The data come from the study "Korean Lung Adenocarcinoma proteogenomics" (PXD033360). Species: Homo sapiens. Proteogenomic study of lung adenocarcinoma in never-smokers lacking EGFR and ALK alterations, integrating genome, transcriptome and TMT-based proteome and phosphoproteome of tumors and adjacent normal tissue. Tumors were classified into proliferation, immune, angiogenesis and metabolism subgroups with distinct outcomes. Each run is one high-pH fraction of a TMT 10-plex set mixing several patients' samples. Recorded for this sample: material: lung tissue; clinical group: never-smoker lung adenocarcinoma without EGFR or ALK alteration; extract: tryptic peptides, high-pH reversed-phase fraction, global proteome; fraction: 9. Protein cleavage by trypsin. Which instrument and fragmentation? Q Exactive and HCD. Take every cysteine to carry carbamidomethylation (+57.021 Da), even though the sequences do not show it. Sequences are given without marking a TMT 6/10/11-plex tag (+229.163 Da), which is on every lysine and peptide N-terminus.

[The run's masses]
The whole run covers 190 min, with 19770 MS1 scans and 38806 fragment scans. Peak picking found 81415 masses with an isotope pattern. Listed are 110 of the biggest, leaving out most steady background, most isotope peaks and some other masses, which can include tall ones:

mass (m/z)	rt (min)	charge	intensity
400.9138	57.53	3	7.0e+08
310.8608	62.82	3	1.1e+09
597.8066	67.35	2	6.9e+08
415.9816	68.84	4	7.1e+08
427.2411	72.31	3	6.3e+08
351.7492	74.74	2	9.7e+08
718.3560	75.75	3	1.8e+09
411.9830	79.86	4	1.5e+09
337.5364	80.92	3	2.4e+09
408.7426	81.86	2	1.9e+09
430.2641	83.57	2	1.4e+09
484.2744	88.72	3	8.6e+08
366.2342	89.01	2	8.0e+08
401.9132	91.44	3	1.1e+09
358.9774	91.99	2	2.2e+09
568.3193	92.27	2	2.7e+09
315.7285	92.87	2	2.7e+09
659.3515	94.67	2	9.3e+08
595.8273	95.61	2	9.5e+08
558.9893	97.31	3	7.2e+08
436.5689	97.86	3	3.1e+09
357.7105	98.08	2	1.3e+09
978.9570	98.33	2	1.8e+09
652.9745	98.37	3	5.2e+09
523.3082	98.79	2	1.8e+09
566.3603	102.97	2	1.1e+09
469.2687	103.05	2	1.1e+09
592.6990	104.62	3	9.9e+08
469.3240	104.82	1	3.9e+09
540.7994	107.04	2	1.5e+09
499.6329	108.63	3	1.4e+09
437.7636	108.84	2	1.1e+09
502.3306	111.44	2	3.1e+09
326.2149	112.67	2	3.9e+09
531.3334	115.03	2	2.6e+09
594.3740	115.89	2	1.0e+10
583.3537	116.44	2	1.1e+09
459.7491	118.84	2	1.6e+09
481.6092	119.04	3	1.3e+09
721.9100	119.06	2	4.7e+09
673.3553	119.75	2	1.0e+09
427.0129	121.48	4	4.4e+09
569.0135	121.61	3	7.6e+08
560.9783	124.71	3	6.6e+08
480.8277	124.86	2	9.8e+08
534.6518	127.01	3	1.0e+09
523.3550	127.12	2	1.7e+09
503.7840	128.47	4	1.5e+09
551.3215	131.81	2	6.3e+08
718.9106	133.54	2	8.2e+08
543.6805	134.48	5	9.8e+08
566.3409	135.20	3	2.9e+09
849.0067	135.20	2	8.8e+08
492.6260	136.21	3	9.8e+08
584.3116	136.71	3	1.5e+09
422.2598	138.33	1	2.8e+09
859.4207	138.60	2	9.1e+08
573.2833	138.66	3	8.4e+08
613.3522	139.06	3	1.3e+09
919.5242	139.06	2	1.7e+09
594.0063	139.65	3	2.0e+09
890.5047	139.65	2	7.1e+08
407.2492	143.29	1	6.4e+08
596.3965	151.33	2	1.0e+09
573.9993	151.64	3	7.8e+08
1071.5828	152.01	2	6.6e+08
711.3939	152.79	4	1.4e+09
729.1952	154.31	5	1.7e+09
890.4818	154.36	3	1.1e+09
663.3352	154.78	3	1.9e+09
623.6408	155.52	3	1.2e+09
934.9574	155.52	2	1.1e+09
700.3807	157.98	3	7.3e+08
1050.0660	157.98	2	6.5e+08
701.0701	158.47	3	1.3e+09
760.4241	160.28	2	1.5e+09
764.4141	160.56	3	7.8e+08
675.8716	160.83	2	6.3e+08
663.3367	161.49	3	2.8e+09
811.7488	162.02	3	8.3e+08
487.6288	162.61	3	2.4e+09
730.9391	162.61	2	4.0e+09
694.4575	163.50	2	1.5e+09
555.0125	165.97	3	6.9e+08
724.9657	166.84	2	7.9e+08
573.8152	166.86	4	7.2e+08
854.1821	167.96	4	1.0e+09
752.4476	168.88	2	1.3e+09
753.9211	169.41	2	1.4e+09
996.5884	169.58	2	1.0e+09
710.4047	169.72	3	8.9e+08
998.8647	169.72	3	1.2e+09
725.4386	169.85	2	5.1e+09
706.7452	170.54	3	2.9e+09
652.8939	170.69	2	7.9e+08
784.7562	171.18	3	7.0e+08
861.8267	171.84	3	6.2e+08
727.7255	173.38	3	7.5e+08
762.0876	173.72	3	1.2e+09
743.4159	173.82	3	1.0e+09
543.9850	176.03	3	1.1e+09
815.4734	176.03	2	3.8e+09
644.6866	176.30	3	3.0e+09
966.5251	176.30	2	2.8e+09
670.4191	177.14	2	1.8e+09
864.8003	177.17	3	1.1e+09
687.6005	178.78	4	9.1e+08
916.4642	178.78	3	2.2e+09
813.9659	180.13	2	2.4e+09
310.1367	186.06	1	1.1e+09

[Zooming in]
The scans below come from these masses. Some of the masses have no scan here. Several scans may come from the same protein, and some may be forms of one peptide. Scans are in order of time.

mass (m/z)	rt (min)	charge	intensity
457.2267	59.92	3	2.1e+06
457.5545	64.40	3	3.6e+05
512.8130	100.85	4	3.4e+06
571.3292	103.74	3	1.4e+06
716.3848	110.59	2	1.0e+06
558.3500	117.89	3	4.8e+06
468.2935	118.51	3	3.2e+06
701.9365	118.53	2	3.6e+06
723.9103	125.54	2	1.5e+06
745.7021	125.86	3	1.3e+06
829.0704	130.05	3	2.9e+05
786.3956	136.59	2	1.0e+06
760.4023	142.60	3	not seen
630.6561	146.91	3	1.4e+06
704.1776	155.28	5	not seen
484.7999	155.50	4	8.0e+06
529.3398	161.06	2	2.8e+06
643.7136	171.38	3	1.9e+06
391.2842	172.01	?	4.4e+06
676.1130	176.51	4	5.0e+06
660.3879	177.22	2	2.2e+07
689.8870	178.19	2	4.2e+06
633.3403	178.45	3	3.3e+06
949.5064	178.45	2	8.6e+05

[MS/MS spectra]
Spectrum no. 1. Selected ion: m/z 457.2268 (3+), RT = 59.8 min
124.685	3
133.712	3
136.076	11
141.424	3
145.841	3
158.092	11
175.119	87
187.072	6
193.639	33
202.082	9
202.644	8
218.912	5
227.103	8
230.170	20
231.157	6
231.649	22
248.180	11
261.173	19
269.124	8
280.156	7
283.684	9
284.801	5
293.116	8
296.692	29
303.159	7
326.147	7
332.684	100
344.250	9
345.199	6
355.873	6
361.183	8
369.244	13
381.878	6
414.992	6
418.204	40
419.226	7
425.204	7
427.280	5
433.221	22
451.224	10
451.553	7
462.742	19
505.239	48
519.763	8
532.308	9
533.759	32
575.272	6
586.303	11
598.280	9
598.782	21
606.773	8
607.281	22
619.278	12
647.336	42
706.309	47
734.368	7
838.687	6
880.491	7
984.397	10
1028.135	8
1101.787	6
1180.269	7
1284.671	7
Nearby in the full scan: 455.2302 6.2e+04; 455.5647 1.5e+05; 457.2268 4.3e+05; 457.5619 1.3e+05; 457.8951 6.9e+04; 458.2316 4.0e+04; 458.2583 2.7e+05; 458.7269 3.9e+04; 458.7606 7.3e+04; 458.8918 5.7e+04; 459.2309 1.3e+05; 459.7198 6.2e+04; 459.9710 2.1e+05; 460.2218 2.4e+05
Best candidate: RYDSNSGGER (99%)
From: 26S proteasome regulatory subunit 4 (PSMC1, P62191)
Fragment matches: y1 175.119; y3 361.183; y4 418.204; y5 505.239; y6 619.278; y7 706.309; y9 984.397; b1^2 193.639; b3^2 332.684; b5^2 433.221; b8^2 533.759; b9^2 598.280; y1-NH3 158.092; b2-NH3 532.308; b3-NH3 647.336; b4-NH3 734.368; precursor-H2O^3 451.224; precursor-NH3^3 451.553; internal GE 187.072; internal SN 202.082; Y immonium 136.076; tag ion 230.170

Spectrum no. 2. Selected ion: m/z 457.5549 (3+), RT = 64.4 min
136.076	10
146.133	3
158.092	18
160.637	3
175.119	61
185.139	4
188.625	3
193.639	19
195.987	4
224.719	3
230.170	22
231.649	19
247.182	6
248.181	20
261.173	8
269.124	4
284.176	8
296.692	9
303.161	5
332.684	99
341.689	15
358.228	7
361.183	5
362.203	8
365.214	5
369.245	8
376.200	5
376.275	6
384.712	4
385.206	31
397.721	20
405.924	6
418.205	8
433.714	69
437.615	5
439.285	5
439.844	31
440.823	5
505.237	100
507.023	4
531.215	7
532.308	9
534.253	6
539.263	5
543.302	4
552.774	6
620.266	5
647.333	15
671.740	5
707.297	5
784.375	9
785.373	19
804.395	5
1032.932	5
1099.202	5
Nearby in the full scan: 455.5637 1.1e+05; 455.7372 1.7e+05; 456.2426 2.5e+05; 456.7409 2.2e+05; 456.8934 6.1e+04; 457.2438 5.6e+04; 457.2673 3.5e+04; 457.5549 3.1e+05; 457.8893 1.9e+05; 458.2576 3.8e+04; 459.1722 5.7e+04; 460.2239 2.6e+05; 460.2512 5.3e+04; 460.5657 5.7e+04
Relative to scan 1, the neutral mass is about 0.98 Da heavier. Recurring here: scan 1's b1^2, b3^2, y1, y3, y4 and y5. Moved by the same mass, divided by the ion's charge: scan 1's b5^2 to 433.714, b8^2 to 534.253, y6 to 620.266, y7 to 707.297.
Best candidate: RYDSN[+0.9840]SGGER (99%)
From: 26S proteasome regulatory subunit 4 (PSMC1, P62191)
Fragment matches: y1 175.119; y3 361.183; y4 418.205; y5 505.237; y6 620.266; y7 707.297; b1^2 193.639; b3^2 332.684; b4^2 376.200; b5^2 433.714; b8^2 534.253; y1-NH3 158.092; b2-NH3 532.308; b3-NH3 647.333; Y immonium 136.076; tag ion 230.170

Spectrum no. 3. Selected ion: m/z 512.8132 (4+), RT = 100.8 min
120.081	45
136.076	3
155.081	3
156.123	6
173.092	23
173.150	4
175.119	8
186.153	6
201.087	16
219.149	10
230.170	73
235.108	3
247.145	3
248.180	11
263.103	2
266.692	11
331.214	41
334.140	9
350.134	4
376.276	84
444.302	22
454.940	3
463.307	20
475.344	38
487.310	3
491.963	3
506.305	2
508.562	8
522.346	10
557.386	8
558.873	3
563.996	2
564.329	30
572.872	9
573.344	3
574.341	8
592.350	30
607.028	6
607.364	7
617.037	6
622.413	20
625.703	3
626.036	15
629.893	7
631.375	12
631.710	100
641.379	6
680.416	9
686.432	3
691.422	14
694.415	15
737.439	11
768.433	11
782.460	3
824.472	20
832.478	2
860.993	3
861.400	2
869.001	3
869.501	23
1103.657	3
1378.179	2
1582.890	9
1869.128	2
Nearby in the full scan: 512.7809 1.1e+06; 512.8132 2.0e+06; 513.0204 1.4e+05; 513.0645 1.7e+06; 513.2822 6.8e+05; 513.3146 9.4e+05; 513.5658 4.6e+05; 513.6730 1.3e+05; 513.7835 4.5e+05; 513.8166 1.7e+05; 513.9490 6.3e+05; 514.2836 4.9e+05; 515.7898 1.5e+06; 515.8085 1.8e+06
Best candidate: TLIEKTNEERK (99%)
From: Clusterin (CLU, P10909)
Fragment matches: y1 376.276; y2^2 266.692; y7^3 454.940; y10^3 573.344; b1 331.214; b2 444.302; b3 557.386; b4 686.432; b5^2 522.346; b6^2 572.872; b7^2 629.893; b8^2 694.415; precursor-NH3^4 508.562; tag ion 230.170

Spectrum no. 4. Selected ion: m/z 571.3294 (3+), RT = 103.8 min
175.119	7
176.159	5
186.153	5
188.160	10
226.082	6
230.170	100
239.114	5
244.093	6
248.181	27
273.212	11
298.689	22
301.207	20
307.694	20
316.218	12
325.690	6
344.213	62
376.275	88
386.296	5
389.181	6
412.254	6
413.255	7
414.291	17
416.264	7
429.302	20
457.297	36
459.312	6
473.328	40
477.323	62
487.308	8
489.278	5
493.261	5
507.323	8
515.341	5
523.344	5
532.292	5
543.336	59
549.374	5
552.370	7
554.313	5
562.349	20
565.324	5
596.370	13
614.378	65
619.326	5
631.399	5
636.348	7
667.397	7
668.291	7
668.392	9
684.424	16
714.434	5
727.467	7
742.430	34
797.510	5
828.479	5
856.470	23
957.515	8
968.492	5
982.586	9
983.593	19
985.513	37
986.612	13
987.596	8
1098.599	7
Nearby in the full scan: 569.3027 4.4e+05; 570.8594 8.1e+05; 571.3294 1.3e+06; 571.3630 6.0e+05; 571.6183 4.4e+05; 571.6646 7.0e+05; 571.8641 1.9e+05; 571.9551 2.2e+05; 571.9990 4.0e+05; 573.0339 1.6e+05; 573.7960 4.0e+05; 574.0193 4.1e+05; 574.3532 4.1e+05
Best candidate: ALEAQNEIHTK (99%)
From: Unconventional myosin-Vc (MYO5C, Q9NQX4)
Fragment matches: y1 376.275; y2 477.323; y3^2 307.694; y4 727.467; b1 301.207; b2 414.291; b3 543.336; b5 742.430; b6 856.470; b7 985.513; b8 1098.599; y2-H2O 459.312; y3-H2O 596.370; y3-H2O^2 298.689; b7-NH3 968.492; a1 273.212; a2 386.296; a3 515.341; a5 714.434; a6 828.479; a7 957.515; precursor-H2O^3 565.324; internal NE-H2O 226.082; internal HT 239.114; internal NE 244.093; tag ion 230.170

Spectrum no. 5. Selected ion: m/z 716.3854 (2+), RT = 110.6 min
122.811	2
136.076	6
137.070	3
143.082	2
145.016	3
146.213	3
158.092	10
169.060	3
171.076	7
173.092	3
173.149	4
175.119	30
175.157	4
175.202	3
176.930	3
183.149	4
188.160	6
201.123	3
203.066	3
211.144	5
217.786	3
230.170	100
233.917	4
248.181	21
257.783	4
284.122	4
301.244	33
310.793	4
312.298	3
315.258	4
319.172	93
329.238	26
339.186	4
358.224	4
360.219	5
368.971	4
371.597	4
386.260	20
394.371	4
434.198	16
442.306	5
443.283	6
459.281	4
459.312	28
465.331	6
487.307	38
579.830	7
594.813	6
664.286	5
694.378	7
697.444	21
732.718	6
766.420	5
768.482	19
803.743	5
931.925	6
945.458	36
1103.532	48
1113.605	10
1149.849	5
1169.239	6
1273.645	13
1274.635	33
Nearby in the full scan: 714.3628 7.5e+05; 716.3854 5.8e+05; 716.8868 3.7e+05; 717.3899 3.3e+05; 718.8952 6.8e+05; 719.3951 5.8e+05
Best candidate: VGTPLATEDSGR (99%)
From: Lysine-specific demethylase 4B (KDM4B, O94953)
Fragment matches: y1 175.119; y3 319.172; y4 434.198; y6 664.286; y9 945.458; y11 1103.532; b1 329.238; b2 386.260; b3 487.307; b5 697.444; b6 768.482; b9 1113.605; y1-NH3 158.092; a1 301.244; a3 459.312; internal AT 173.092; internal PL-CO 183.149; internal DS 203.066; internal PL 211.144; tag ion 230.170

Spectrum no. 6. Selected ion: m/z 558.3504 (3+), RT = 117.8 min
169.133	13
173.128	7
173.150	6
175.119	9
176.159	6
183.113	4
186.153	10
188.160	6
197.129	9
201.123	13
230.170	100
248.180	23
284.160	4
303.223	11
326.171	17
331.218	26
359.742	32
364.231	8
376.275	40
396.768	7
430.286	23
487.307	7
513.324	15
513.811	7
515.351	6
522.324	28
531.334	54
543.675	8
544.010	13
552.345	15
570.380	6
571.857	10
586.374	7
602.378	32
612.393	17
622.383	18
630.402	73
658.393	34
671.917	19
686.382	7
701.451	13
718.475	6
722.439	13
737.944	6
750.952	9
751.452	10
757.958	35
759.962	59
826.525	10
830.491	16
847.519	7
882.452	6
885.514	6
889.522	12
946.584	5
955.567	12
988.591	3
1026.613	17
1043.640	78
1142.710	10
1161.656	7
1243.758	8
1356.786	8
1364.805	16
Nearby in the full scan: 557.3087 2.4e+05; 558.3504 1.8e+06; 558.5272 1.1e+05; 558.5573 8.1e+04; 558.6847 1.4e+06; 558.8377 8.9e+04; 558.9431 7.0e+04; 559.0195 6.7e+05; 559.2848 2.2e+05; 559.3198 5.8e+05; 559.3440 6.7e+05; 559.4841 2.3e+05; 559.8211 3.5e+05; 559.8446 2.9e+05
Best candidate: TVTVPVEVSRK (99%)
From: Clusterin (CLU, P10909)
Fragment matches: y1 376.275; y4 718.475; y4^2 359.742; y5 847.519; y6 946.584; y7 1043.640; y7^2 522.324; y8 1142.710; y8^2 571.857; y9 1243.758; y9^2 622.383; y10^2 671.917; b1 331.218; b2 430.286; b3 531.334; b4 630.402; b6 826.525; b7 955.567; y2-NH3 515.351; y3-NH3 602.378; y4-NH3 701.451; y5-NH3 830.491; y7-NH3 1026.613; y7-NH3^2 513.811; b3-H2O 513.324; b4-H2O 612.393; a1 303.223; precursor-H2O^3 552.345; internal VP-CO 169.133; internal VT-CO 173.128; internal VT-H2O 183.113; internal VP 197.129; internal VT 201.123; internal PVE 326.171; tag ion 230.170

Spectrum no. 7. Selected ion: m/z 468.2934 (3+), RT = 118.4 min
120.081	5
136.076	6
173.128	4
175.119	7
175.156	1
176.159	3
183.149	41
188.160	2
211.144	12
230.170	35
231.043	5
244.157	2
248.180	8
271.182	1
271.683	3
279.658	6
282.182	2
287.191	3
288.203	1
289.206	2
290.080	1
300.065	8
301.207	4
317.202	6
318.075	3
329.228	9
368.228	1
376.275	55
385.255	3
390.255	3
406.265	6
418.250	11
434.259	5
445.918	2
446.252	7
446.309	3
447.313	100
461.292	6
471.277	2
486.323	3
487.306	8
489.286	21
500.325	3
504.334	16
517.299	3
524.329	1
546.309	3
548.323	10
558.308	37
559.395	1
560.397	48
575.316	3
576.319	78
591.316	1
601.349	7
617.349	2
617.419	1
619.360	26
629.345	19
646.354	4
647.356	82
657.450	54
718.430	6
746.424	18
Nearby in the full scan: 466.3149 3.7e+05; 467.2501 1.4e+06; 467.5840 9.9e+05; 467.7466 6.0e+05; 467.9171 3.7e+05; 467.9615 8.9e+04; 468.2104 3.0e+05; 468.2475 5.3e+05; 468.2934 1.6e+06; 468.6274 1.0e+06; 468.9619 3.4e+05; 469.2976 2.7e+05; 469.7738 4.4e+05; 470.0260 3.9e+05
Best candidate: STASAVPLAK (99%)
From: Hydroxymethylglutaryl-CoA synthase, mitochondrial (HMGCS2, P54868)
Fragment matches: y1 376.275; y2 447.313; y3 560.397; y4 657.450; y4^2 329.228; b1 317.202; b2 418.250; b3 489.286; b4 576.319; b5 647.356; b6 746.424; b3-H2O 471.277; b4-H2O 558.308; b5-H2O 629.345; a1 289.206; a2 390.255; a3 461.292; a4 548.323; a5 619.360; a6 718.430; internal PL-CO 183.149; internal PL 211.144; internal PLA 282.182; tag ion 230.170

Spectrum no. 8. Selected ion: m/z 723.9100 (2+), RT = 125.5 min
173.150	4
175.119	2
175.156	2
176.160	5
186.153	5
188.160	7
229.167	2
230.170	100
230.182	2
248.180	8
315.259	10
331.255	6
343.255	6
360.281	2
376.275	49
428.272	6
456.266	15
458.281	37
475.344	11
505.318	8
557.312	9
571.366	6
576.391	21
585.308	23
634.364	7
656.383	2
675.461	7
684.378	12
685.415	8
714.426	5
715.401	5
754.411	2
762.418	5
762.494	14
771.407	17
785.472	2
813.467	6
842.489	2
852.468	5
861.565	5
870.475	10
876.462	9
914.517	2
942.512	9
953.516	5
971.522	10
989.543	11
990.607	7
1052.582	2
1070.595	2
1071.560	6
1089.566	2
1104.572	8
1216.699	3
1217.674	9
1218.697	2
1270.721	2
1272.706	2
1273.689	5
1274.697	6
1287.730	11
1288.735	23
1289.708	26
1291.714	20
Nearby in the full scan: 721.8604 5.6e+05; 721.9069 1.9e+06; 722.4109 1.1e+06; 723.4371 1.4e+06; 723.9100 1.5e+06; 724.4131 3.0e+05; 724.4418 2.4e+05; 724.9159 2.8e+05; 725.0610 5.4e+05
Best candidate: LDLNQEEK (90%)
From: DNA repair protein XRCC1 (XRCC1, P18887)
Fragment matches: y1 376.275; y2 505.318; y3 634.364; y4 762.418; y5 876.462; y6 989.543; y7 1104.572; b1 343.255; b2 458.281; b3 571.366; b4 685.415; b5 813.467; b6 942.512; b7 1071.560; a1 315.259; a5 785.472; a6 914.517; precursor-NH3^2 715.401; tag ion 230.170

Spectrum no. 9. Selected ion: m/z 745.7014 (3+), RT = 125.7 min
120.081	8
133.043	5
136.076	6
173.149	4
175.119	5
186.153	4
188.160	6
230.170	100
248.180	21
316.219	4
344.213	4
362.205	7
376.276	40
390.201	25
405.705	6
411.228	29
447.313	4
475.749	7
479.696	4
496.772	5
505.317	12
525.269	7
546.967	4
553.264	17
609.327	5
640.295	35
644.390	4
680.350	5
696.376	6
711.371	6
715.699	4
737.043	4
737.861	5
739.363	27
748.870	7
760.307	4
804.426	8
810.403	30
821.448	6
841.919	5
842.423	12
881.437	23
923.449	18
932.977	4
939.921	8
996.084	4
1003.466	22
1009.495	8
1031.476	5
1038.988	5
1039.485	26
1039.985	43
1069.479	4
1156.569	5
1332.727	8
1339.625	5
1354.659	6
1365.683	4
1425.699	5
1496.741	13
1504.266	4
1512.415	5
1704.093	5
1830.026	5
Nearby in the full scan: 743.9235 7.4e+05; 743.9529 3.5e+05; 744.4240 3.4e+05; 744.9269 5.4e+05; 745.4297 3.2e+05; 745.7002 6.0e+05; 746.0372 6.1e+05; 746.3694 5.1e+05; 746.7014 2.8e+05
Best candidate: CYSVAAQFEECREK (99%)
From: DnaJ homolog subfamily C member 13 (DNAJC13, O75165)
Fragment matches: y1 376.276; y2 505.317; y4 821.448; y4^2 411.228; y5^2 475.749; y8 1354.659; y9 1425.699; y10 1496.741; y10^2 748.870; y12^2 841.919; y13^2 923.449; b1 390.201; b2 553.264; b3 640.295; b4 739.363; b5 810.403; b6 881.437; b7 1009.495; b8 1156.569; y3-NH3 644.390; y4-NH3 804.426; a1 362.205; a2 525.269; a4 711.371; F immonium 120.081; C(cam) immonium 133.043; Y immonium 136.076; tag ion 230.170

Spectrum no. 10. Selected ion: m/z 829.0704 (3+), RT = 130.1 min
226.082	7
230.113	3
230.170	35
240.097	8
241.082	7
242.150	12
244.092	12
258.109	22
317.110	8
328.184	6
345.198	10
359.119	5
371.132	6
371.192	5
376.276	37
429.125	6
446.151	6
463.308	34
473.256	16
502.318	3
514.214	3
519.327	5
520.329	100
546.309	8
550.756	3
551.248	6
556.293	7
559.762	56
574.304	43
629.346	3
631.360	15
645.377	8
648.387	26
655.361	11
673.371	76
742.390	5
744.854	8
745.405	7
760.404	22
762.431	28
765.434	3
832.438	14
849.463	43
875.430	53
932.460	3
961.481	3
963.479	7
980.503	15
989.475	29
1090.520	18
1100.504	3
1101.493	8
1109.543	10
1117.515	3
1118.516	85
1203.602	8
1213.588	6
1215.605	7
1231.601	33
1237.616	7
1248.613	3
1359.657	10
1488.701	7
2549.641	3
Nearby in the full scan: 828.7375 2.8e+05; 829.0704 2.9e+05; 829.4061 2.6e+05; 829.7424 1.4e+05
Best candidate: unknown

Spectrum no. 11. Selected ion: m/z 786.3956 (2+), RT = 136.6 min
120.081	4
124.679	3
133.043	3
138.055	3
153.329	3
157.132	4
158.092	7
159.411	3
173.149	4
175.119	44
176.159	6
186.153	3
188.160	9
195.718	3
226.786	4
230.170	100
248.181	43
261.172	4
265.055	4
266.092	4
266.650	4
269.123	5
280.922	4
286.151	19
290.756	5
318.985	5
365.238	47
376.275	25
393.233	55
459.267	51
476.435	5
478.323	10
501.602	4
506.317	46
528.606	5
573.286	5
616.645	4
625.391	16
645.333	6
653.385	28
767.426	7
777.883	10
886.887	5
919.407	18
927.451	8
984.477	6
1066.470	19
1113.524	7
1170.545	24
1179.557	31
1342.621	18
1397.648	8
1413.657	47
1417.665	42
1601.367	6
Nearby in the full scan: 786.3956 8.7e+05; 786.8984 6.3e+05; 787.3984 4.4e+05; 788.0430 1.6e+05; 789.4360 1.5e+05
Best candidate: YLFNCGEGVQR (99%)
From: Zinc phosphodiesterase ELAC protein 2 (ELAC2, Q9BQ52)
Fragment matches: y1 175.119; y4 459.267; y6 645.333; y8 919.407; y9 1066.470; y10 1179.557; b1 393.233; b2 506.317; b3 653.385; b4 767.426; b5 927.451; b6 984.477; b7 1113.524; b8 1170.545; y1-NH3 158.092; y2-NH3 286.151; a1 365.238; a2 478.323; a3 625.391; precursor-NH3^2 777.883; F immonium 120.081; C(cam) immonium 133.043; tag ion 230.170

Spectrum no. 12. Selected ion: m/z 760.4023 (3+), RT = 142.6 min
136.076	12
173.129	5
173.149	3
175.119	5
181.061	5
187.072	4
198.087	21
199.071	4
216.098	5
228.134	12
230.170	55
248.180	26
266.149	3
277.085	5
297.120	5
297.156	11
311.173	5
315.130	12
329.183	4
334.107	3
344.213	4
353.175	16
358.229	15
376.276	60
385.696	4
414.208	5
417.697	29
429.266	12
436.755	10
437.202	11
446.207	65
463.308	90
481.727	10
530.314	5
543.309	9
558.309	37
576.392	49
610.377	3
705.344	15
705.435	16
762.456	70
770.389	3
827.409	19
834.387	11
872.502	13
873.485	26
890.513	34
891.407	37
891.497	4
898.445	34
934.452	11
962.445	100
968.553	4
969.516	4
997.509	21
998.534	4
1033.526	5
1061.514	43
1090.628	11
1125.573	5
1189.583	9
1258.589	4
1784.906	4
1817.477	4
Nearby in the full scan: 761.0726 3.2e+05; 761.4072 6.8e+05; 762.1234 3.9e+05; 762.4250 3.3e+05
Best candidate: QAEM[+15.9949]EGAVQSIQGELSK (99%)
From: Caveolae-associated protein 1 (CAVIN1, Q6NZI2)
Fragment matches: y1 376.276; y2 463.308; y3 576.392; y4 705.435; y5 762.456; y6 890.513; y8 1090.628; b1 358.229; b2 429.266; b3 558.309; b4 705.344; b5 834.387; b6 891.407; b7 962.445; b8 1061.514; b9 1189.583; y4-H2O^2 344.213; y6-H2O 872.502; y6-NH3 873.485; y6-H2O^2 436.755; b5-CH4SO 770.389; b6-CH4SO 827.409; b7-CH4SO 898.445; b8-CH4SO 997.509; b9-CH4SO 1125.573; b10-H2O 1258.589; a3 530.314; a7 934.452; internal EG 187.072; internal QS-H2O 198.087; internal QS 216.098; internal VQ 228.134; internal EM[+15.9949] 277.085; internal QGE-H2O 297.120; internal QSI-H2O 311.173; internal QGE 315.130; internal QSI 329.183; internal M[+15.9949]EG 334.107; tag ion 230.170

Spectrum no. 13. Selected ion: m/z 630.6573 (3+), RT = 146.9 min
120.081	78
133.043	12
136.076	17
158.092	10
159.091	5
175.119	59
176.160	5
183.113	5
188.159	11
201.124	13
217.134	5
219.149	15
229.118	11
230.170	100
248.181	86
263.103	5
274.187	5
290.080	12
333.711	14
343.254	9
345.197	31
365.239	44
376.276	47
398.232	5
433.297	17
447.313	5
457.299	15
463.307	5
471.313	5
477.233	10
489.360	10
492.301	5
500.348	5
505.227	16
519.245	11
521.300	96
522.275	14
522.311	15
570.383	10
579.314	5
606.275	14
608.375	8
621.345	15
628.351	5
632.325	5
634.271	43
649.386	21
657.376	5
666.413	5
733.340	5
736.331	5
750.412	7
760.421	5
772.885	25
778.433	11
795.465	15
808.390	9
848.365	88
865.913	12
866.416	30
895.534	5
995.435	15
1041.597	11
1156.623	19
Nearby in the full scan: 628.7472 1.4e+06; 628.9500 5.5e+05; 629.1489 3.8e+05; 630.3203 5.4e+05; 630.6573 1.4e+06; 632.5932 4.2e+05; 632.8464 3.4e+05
Best candidate: no reliable match

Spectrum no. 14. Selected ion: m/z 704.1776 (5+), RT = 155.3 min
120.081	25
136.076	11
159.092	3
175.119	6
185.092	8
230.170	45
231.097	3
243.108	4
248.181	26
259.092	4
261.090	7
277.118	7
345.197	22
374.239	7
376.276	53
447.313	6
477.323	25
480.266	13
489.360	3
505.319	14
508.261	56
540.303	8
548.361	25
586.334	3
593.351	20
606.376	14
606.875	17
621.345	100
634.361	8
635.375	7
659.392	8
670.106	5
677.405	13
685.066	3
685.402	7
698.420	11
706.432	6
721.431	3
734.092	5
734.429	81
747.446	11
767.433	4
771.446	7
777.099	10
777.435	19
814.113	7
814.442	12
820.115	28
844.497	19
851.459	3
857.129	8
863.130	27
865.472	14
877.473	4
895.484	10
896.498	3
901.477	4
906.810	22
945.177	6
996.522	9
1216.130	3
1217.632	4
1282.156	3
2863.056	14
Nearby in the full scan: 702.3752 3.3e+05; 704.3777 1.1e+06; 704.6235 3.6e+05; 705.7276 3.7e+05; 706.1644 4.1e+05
Best candidate: DYLLMEEEFIRNQEQM[+15.9949]KPLEEK via the M+1 peak (85%)
From: 26S proteasome regulatory subunit 4 (PSMC1, P62191)
Fragment matches: y1 376.276; y2 505.319; y3 634.361; y4 747.446; y5 844.497; b1 345.197; b2 508.261; b3 621.345; b4 734.429; b5 865.472; a2 480.266; a3 593.351; a4 706.432; internal EE-CO 231.097; internal NQ 243.108; internal EE 259.092; internal ME 261.090; internal EF 277.118; F immonium 120.081; Y immonium 136.076; tag ion 230.170

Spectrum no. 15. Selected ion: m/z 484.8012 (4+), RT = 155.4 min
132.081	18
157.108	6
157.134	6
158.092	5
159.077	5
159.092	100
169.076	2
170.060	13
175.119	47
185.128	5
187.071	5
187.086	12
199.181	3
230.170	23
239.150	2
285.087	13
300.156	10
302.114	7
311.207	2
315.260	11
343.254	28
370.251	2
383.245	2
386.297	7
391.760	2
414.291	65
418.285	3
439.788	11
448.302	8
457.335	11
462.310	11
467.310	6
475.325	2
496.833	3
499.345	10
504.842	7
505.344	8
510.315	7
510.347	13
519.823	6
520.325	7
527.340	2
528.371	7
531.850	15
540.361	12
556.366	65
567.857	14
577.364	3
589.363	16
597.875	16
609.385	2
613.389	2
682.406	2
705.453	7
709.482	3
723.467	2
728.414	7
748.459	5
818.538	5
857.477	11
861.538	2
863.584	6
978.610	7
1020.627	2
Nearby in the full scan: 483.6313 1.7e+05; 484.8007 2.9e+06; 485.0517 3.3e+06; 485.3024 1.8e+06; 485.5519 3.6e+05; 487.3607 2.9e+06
Best candidate: LAAAWDALIVRPVRR (99%)
From: ADP-dependent glucokinase (ADPGK, Q9BRR6)
Fragment matches: y1 175.119; y4 527.340; y6^2 391.760; y7^2 448.302; y8^2 504.842; y9^2 540.361; y10^2 597.875; b1 343.254; b2 414.291; b4 556.366; b6 857.477; y1-H2O 157.108; y1-NH3 158.092; y4-NH3 510.315; y6-NH3^2 383.245; y7-NH3^2 439.788; y9-NH3^2 531.850; y10-NH3^2 589.363; y11-NH3^2 682.406; a1 315.260; a2 386.297; a3 457.335; a4 528.371; internal AL-CO 157.134; internal DA-CO 159.077; internal AL 185.128; internal DA 187.071; internal DAL 300.156; internal WD 302.114; W immonium 159.092; tag ion 230.170; y8^2 13C 505.344

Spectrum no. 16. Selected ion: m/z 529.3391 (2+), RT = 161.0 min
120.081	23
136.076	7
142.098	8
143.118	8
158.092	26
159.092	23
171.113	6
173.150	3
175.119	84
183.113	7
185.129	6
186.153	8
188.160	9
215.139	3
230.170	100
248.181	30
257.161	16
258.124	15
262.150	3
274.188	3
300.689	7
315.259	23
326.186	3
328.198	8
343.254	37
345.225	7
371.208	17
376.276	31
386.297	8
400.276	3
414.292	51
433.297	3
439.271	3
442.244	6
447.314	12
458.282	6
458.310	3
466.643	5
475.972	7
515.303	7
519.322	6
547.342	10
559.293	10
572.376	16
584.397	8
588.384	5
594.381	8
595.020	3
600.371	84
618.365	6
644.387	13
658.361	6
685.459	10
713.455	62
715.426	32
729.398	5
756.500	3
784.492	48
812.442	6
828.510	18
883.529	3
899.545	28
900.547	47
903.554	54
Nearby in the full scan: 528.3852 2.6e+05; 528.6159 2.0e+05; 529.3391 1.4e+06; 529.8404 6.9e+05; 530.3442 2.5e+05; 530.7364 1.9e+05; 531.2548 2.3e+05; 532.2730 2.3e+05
Best candidate: LAWLAVR (99%)
From: Chondroitin sulfate glucuronyltransferase (CHPF2, Q9P2E5)
Fragment matches: y1 175.119; y2 274.188; y3 345.225; y4 458.310; y5 644.387; y6 715.426; b1 343.254; b2 414.292; b3 600.371; b4 713.455; b5 784.492; y1-NH3 158.092; y2-NH3 257.161; y3-NH3 328.198; a1 315.259; a2 386.297; a3 572.376; a4 685.459; a5 756.500; internal AV-CO 143.118; internal AV 171.113; internal LA 185.129; internal AW 258.124; internal AWL 371.208; internal AWLA 442.244; W immonium 159.092; tag ion 230.170

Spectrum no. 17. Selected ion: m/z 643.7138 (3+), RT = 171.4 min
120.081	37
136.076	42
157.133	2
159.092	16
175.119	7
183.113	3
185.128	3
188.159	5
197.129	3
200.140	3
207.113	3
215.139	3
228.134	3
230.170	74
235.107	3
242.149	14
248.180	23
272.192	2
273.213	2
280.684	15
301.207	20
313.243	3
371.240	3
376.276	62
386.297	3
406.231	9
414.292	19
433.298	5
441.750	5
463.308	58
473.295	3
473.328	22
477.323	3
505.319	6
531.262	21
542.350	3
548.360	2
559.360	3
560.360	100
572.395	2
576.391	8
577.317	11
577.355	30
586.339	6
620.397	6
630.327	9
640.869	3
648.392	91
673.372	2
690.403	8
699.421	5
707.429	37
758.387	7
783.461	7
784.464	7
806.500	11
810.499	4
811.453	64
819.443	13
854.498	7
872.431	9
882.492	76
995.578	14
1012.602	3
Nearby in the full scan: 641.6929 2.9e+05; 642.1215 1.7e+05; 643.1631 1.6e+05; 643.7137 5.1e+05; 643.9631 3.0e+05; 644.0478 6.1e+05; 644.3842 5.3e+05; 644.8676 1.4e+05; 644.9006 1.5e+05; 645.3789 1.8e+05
Best candidate: AIYAYALQVFPSK (99%)
From: Pre-mRNA-processing factor 6 (PRPF6, O94906)
Fragment matches: y1 376.276; y2 463.308; y3 560.360; y3^2 280.684; y4 707.429; y5 806.500; b1 301.207; b2 414.292; b3 577.355; b4 648.392; b5 811.453; b6 882.492; b7 995.578; y3-H2O 542.350; y4-NH3 690.403; a1 273.213; a2 386.297; a4 620.397; a5 783.461; a6 854.498; internal AL-CO 157.133; internal AL 185.128; internal QV-CO 200.140; internal YA-CO 207.113; internal QV 228.134; internal YA 235.107; internal LQ 242.149; F immonium 120.081; Y immonium 136.076; tag ion 230.170; a5 13C 784.464
Further peaks fit a co-eluting peptide: DADVQNFVSFISK [z=3] - b3 531.262; y3 576.391; b4 630.327; b5 758.387; b6 872.431

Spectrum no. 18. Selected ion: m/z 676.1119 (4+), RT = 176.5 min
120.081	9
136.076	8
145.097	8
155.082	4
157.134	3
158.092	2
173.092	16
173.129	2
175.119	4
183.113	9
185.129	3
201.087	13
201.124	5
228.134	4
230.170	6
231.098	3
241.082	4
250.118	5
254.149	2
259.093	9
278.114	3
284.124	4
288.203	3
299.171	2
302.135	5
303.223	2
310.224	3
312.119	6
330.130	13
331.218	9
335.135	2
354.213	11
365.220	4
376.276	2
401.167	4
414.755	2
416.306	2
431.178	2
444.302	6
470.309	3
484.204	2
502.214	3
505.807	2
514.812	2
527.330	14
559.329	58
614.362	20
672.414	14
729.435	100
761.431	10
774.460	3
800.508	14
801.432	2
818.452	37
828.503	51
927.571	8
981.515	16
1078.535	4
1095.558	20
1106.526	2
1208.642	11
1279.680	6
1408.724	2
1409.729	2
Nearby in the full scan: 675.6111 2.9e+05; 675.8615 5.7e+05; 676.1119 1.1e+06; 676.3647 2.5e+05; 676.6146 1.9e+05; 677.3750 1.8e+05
Best candidate: TIDIGVVTAEEALNYGFSGVM[+15.9949]LR via the M+1 peak (90%)
From: NADH dehydrogenase [ubiquinone] iron-sulfur protein 2, mitochondrial (NDUFS2, O75306)
Fragment matches: y1 175.119; y2 288.203; b1 331.218; b2 444.302; b3 559.329; b4 672.414; b5 729.435; b6 828.503; b7 927.571; y1-NH3 158.092; y4-CH4SO 470.309; y5-CH4SO 527.330; y6-CH4SO 614.362; y7-CH4SO 761.431; y8-CH4SO 818.452; y9-CH4SO 981.515; y10-CH4SO 1095.558; y11-CH4SO 1208.642; y12-CH4SO 1279.680; y13-CH4SO 1408.724; a1 303.223; a2 416.306; a6 800.508; internal TA-CO 145.097; internal TA-H2O 155.082; internal AL-CO 157.134; internal TA 173.092; internal VT-CO 173.129; internal VT-H2O 183.113; internal AL 185.129; internal AE 201.087; internal VT 201.124; internal LN 228.134; internal EE-CO 231.098; internal EE-H2O 241.082; internal NY-CO 250.118; internal EE 259.093; internal NY 278.114; internal TAE-H2O 284.124; internal ALN 299.171; internal TAE 302.135; internal AEE-H2O 312.119; internal AEE 330.130; internal NYG 335.135; internal AEEA 401.167; internal TAEE 431.178; F immonium 120.081; Y immonium 136.076; tag ion 230.170; y13-CH4SO 13C 1409.729

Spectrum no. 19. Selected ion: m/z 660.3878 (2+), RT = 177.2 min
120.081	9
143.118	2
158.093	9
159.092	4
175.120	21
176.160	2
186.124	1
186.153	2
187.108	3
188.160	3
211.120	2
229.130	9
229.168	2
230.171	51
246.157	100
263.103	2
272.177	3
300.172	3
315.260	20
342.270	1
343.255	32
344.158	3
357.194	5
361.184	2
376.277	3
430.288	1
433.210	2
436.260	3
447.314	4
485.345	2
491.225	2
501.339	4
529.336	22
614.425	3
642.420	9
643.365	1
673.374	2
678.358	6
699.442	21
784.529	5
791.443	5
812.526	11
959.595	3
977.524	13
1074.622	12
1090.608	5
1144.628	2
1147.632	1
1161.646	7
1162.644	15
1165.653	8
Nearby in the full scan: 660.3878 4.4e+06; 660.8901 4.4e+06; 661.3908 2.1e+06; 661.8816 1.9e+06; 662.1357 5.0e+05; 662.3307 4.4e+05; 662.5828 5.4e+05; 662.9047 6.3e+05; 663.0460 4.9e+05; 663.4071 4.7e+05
Best candidate: IWLGLFDAR (99%)
From: Arf-GAP domain and FG repeat-containing protein 2 (AGFG2, O95081)
Fragment matches: y1 175.120; y2 246.157; y3 361.184; y6 678.358; y7 791.443; y8 977.524; b1 343.255; b2 529.336; b3 642.420; b4 699.442; b5 812.526; b6 959.595; b7 1074.622; y1-NH3 158.093; y2-NH3 229.130; y3-NH3 344.158; y4-NH3 491.225; a1 315.260; a2 501.339; a3 614.425; a5 784.529; internal FD 263.103; internal WL-CO 272.177; internal WL 300.172; internal WLG 357.194; internal GLFD 433.210; F immonium 120.081; W immonium 159.092; tag ion 230.171

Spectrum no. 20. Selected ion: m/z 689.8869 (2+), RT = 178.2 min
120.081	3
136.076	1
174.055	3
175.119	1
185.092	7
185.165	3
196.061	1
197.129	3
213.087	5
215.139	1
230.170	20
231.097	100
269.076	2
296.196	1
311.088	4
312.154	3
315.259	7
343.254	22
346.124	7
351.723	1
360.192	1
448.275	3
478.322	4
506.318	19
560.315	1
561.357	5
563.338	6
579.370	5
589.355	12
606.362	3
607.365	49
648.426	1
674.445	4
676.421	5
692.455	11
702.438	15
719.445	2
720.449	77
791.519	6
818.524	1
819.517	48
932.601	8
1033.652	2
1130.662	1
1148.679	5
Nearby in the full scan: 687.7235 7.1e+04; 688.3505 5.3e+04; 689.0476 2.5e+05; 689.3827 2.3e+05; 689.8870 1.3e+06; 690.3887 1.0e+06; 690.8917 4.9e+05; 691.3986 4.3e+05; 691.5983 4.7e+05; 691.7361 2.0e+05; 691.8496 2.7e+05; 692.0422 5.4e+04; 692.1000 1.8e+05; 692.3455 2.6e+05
Best candidate: LYTLVLTDPD (99%)
From: Phosphatidylethanolamine-binding protein 1 (PEBP1, P30086)
Fragment matches: y2 231.097; y3 346.124; b1 343.254; b2 506.318; b3 607.365; b4 720.449; b5 819.517; b6 932.601; b7 1033.652; b8 1148.679; y2-H2O 213.087; b3-H2O 589.355; b4-H2O 702.438; b8-H2O 1130.662; a1 315.259; a2 478.322; a3 579.370; a4 692.455; a5 791.519; internal TL-H2O 197.129; internal TL 215.139; Y immonium 136.076; tag ion 230.170

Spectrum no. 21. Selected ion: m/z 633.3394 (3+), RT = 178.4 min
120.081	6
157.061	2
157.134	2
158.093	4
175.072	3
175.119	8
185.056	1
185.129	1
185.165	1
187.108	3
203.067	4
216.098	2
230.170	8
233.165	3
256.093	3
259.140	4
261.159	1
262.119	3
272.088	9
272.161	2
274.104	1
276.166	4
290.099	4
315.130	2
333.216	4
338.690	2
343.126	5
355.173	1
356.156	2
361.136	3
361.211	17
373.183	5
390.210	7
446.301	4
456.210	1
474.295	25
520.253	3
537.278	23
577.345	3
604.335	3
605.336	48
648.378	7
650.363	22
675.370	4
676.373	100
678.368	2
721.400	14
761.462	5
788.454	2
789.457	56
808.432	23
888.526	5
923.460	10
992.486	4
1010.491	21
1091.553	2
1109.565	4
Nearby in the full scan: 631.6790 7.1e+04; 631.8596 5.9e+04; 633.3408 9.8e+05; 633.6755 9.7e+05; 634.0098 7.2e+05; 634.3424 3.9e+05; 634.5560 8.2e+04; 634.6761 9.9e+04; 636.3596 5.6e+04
Best candidate: MIMALVSDSALFNTR (99%)
From: Cytosolic phospholipase A2 (PLA2G4A, P47712)
Fragment matches: y1 175.119; y2 276.166; y3 390.210; y4 537.278; y5 650.363; y6 721.400; y7 808.432; y8 923.460; y9 1010.491; y10 1109.565; b1 361.211; b2 474.295; b3 605.336; b4 676.373; b5 789.457; b6 888.526; y1-NH3 158.093; y2-NH3 259.140; y3-NH3 373.183; y4-NH3 520.253; y9-H2O 992.486; y10-H2O 1091.553; a1 333.216; a2 446.301; a3 577.345; a4 648.378; a5 761.462; internal AL-CO 157.134; internal SD-CO 175.072; internal SD-H2O 185.056; internal AL 185.129; internal VS 187.108; internal SD 203.067; internal NT 216.098; internal LF-CO 233.165; internal DSA-H2O 256.093; internal LF 261.159; internal FN 262.119; internal SDS-H2O 272.088; internal SAL 272.161; internal DSA 274.104; internal SDS 290.099; internal SDSA 361.136; F immonium 120.081; tag ion 230.170

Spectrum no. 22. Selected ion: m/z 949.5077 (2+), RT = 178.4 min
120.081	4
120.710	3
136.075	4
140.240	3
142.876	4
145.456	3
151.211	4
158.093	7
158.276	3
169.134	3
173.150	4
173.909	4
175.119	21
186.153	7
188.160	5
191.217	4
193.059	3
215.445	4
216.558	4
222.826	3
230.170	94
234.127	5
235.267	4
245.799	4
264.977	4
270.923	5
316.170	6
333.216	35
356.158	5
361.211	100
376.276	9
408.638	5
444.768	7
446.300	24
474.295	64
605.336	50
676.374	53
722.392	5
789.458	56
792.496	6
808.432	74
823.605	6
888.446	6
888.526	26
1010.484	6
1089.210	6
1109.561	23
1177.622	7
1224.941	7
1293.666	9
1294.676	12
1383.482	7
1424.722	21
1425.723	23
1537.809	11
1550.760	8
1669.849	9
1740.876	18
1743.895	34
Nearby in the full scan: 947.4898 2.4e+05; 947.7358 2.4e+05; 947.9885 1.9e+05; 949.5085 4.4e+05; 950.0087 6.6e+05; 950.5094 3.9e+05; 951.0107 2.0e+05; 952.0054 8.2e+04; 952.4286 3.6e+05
The same neutral mass as scan 21, at another charge and at about the same time. Recurring here: scan 21's b3, b4, b5, b6, y1, y7, y9 and y10.
Best candidate: MIMALVSDSALFNTR (99%)
From: Cytosolic phospholipase A2 (PLA2G4A, P47712)
Fragment matches: y1 175.119; y7 808.432; y9 1010.484; y10 1109.561; y13 1424.722; y14 1537.809; b1 361.211; b2 474.295; b3 605.336; b4 676.374; b5 789.458; b6 888.526; b9 1177.622; y1-NH3 158.093; a1 333.216; a2 446.300; internal IMA 316.170; F immonium 120.081; tag ion 230.170; y13 13C 1425.723

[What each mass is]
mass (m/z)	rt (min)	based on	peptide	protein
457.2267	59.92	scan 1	RYDSNSGGER	PSMC1
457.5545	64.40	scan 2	RYDSN[+0.9840]SGGER	PSMC1
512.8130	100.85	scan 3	TLIEKTNEERK	CLU
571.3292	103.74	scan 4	ALEAQNEIHTK	MYO5C
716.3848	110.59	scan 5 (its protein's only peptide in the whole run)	VGTPLATEDSGR	KDM4B (rests on one peptide)
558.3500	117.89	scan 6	TVTVPVEVSRK	CLU
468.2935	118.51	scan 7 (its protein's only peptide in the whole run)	STASAVPLAK	HMGCS2 (rests on one peptide)
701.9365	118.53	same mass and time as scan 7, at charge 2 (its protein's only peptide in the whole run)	STASAVPLAK	HMGCS2 (rests on one peptide)
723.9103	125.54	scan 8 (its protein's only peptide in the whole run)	LDLNQEEK	XRCC1 (rests on one peptide)
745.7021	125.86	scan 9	CYSVAAQFEECREK	DNAJC13
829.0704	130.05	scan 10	unknown	-
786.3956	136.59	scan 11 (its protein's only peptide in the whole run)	YLFNCGEGVQR	ELAC2 (rests on one peptide)
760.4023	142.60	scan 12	QAEM[+15.9949]EGAVQSIQGELSK	CAVIN1
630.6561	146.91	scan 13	unknown	-
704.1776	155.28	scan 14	DYLLMEEEFIRNQEQM[+15.9949]KPLEEK via the M+1 peak	PSMC1
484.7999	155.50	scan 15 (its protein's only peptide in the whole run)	LAAAWDALIVRPVRR	ADPGK (rests on one peptide)
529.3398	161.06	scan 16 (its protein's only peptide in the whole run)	LAWLAVR	CHPF2 (rests on one peptide)
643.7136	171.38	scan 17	AIYAYALQVFPSK	PRPF6
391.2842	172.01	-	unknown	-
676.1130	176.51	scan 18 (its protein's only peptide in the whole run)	TIDIGVVTAEEALNYGFSGVM[+15.9949]LR via the M+1 peak	NDUFS2 (rests on one peptide)
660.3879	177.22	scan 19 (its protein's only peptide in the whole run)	IWLGLFDAR	AGFG2 (rests on one peptide)
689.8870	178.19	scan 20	LYTLVLTDPD	PEBP1
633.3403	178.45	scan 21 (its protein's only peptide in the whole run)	MIMALVSDSALFNTR	PLA2G4A (rests on one peptide)
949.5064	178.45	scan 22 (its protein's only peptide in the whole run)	MIMALVSDSALFNTR	PLA2G4A (rests on one peptide)

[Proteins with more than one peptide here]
- Scans 1, 2 and 14: 2 peptides of 26S proteasome regulatory subunit 4 (PSMC1, P62191). These scans cover residues 70-91 and 294-303 of its 440 residues.
- Scans 3 and 6: 2 peptides of Clusterin (CLU, P10909). These scans cover residues 58-68 and 416-426 of its 449 residues.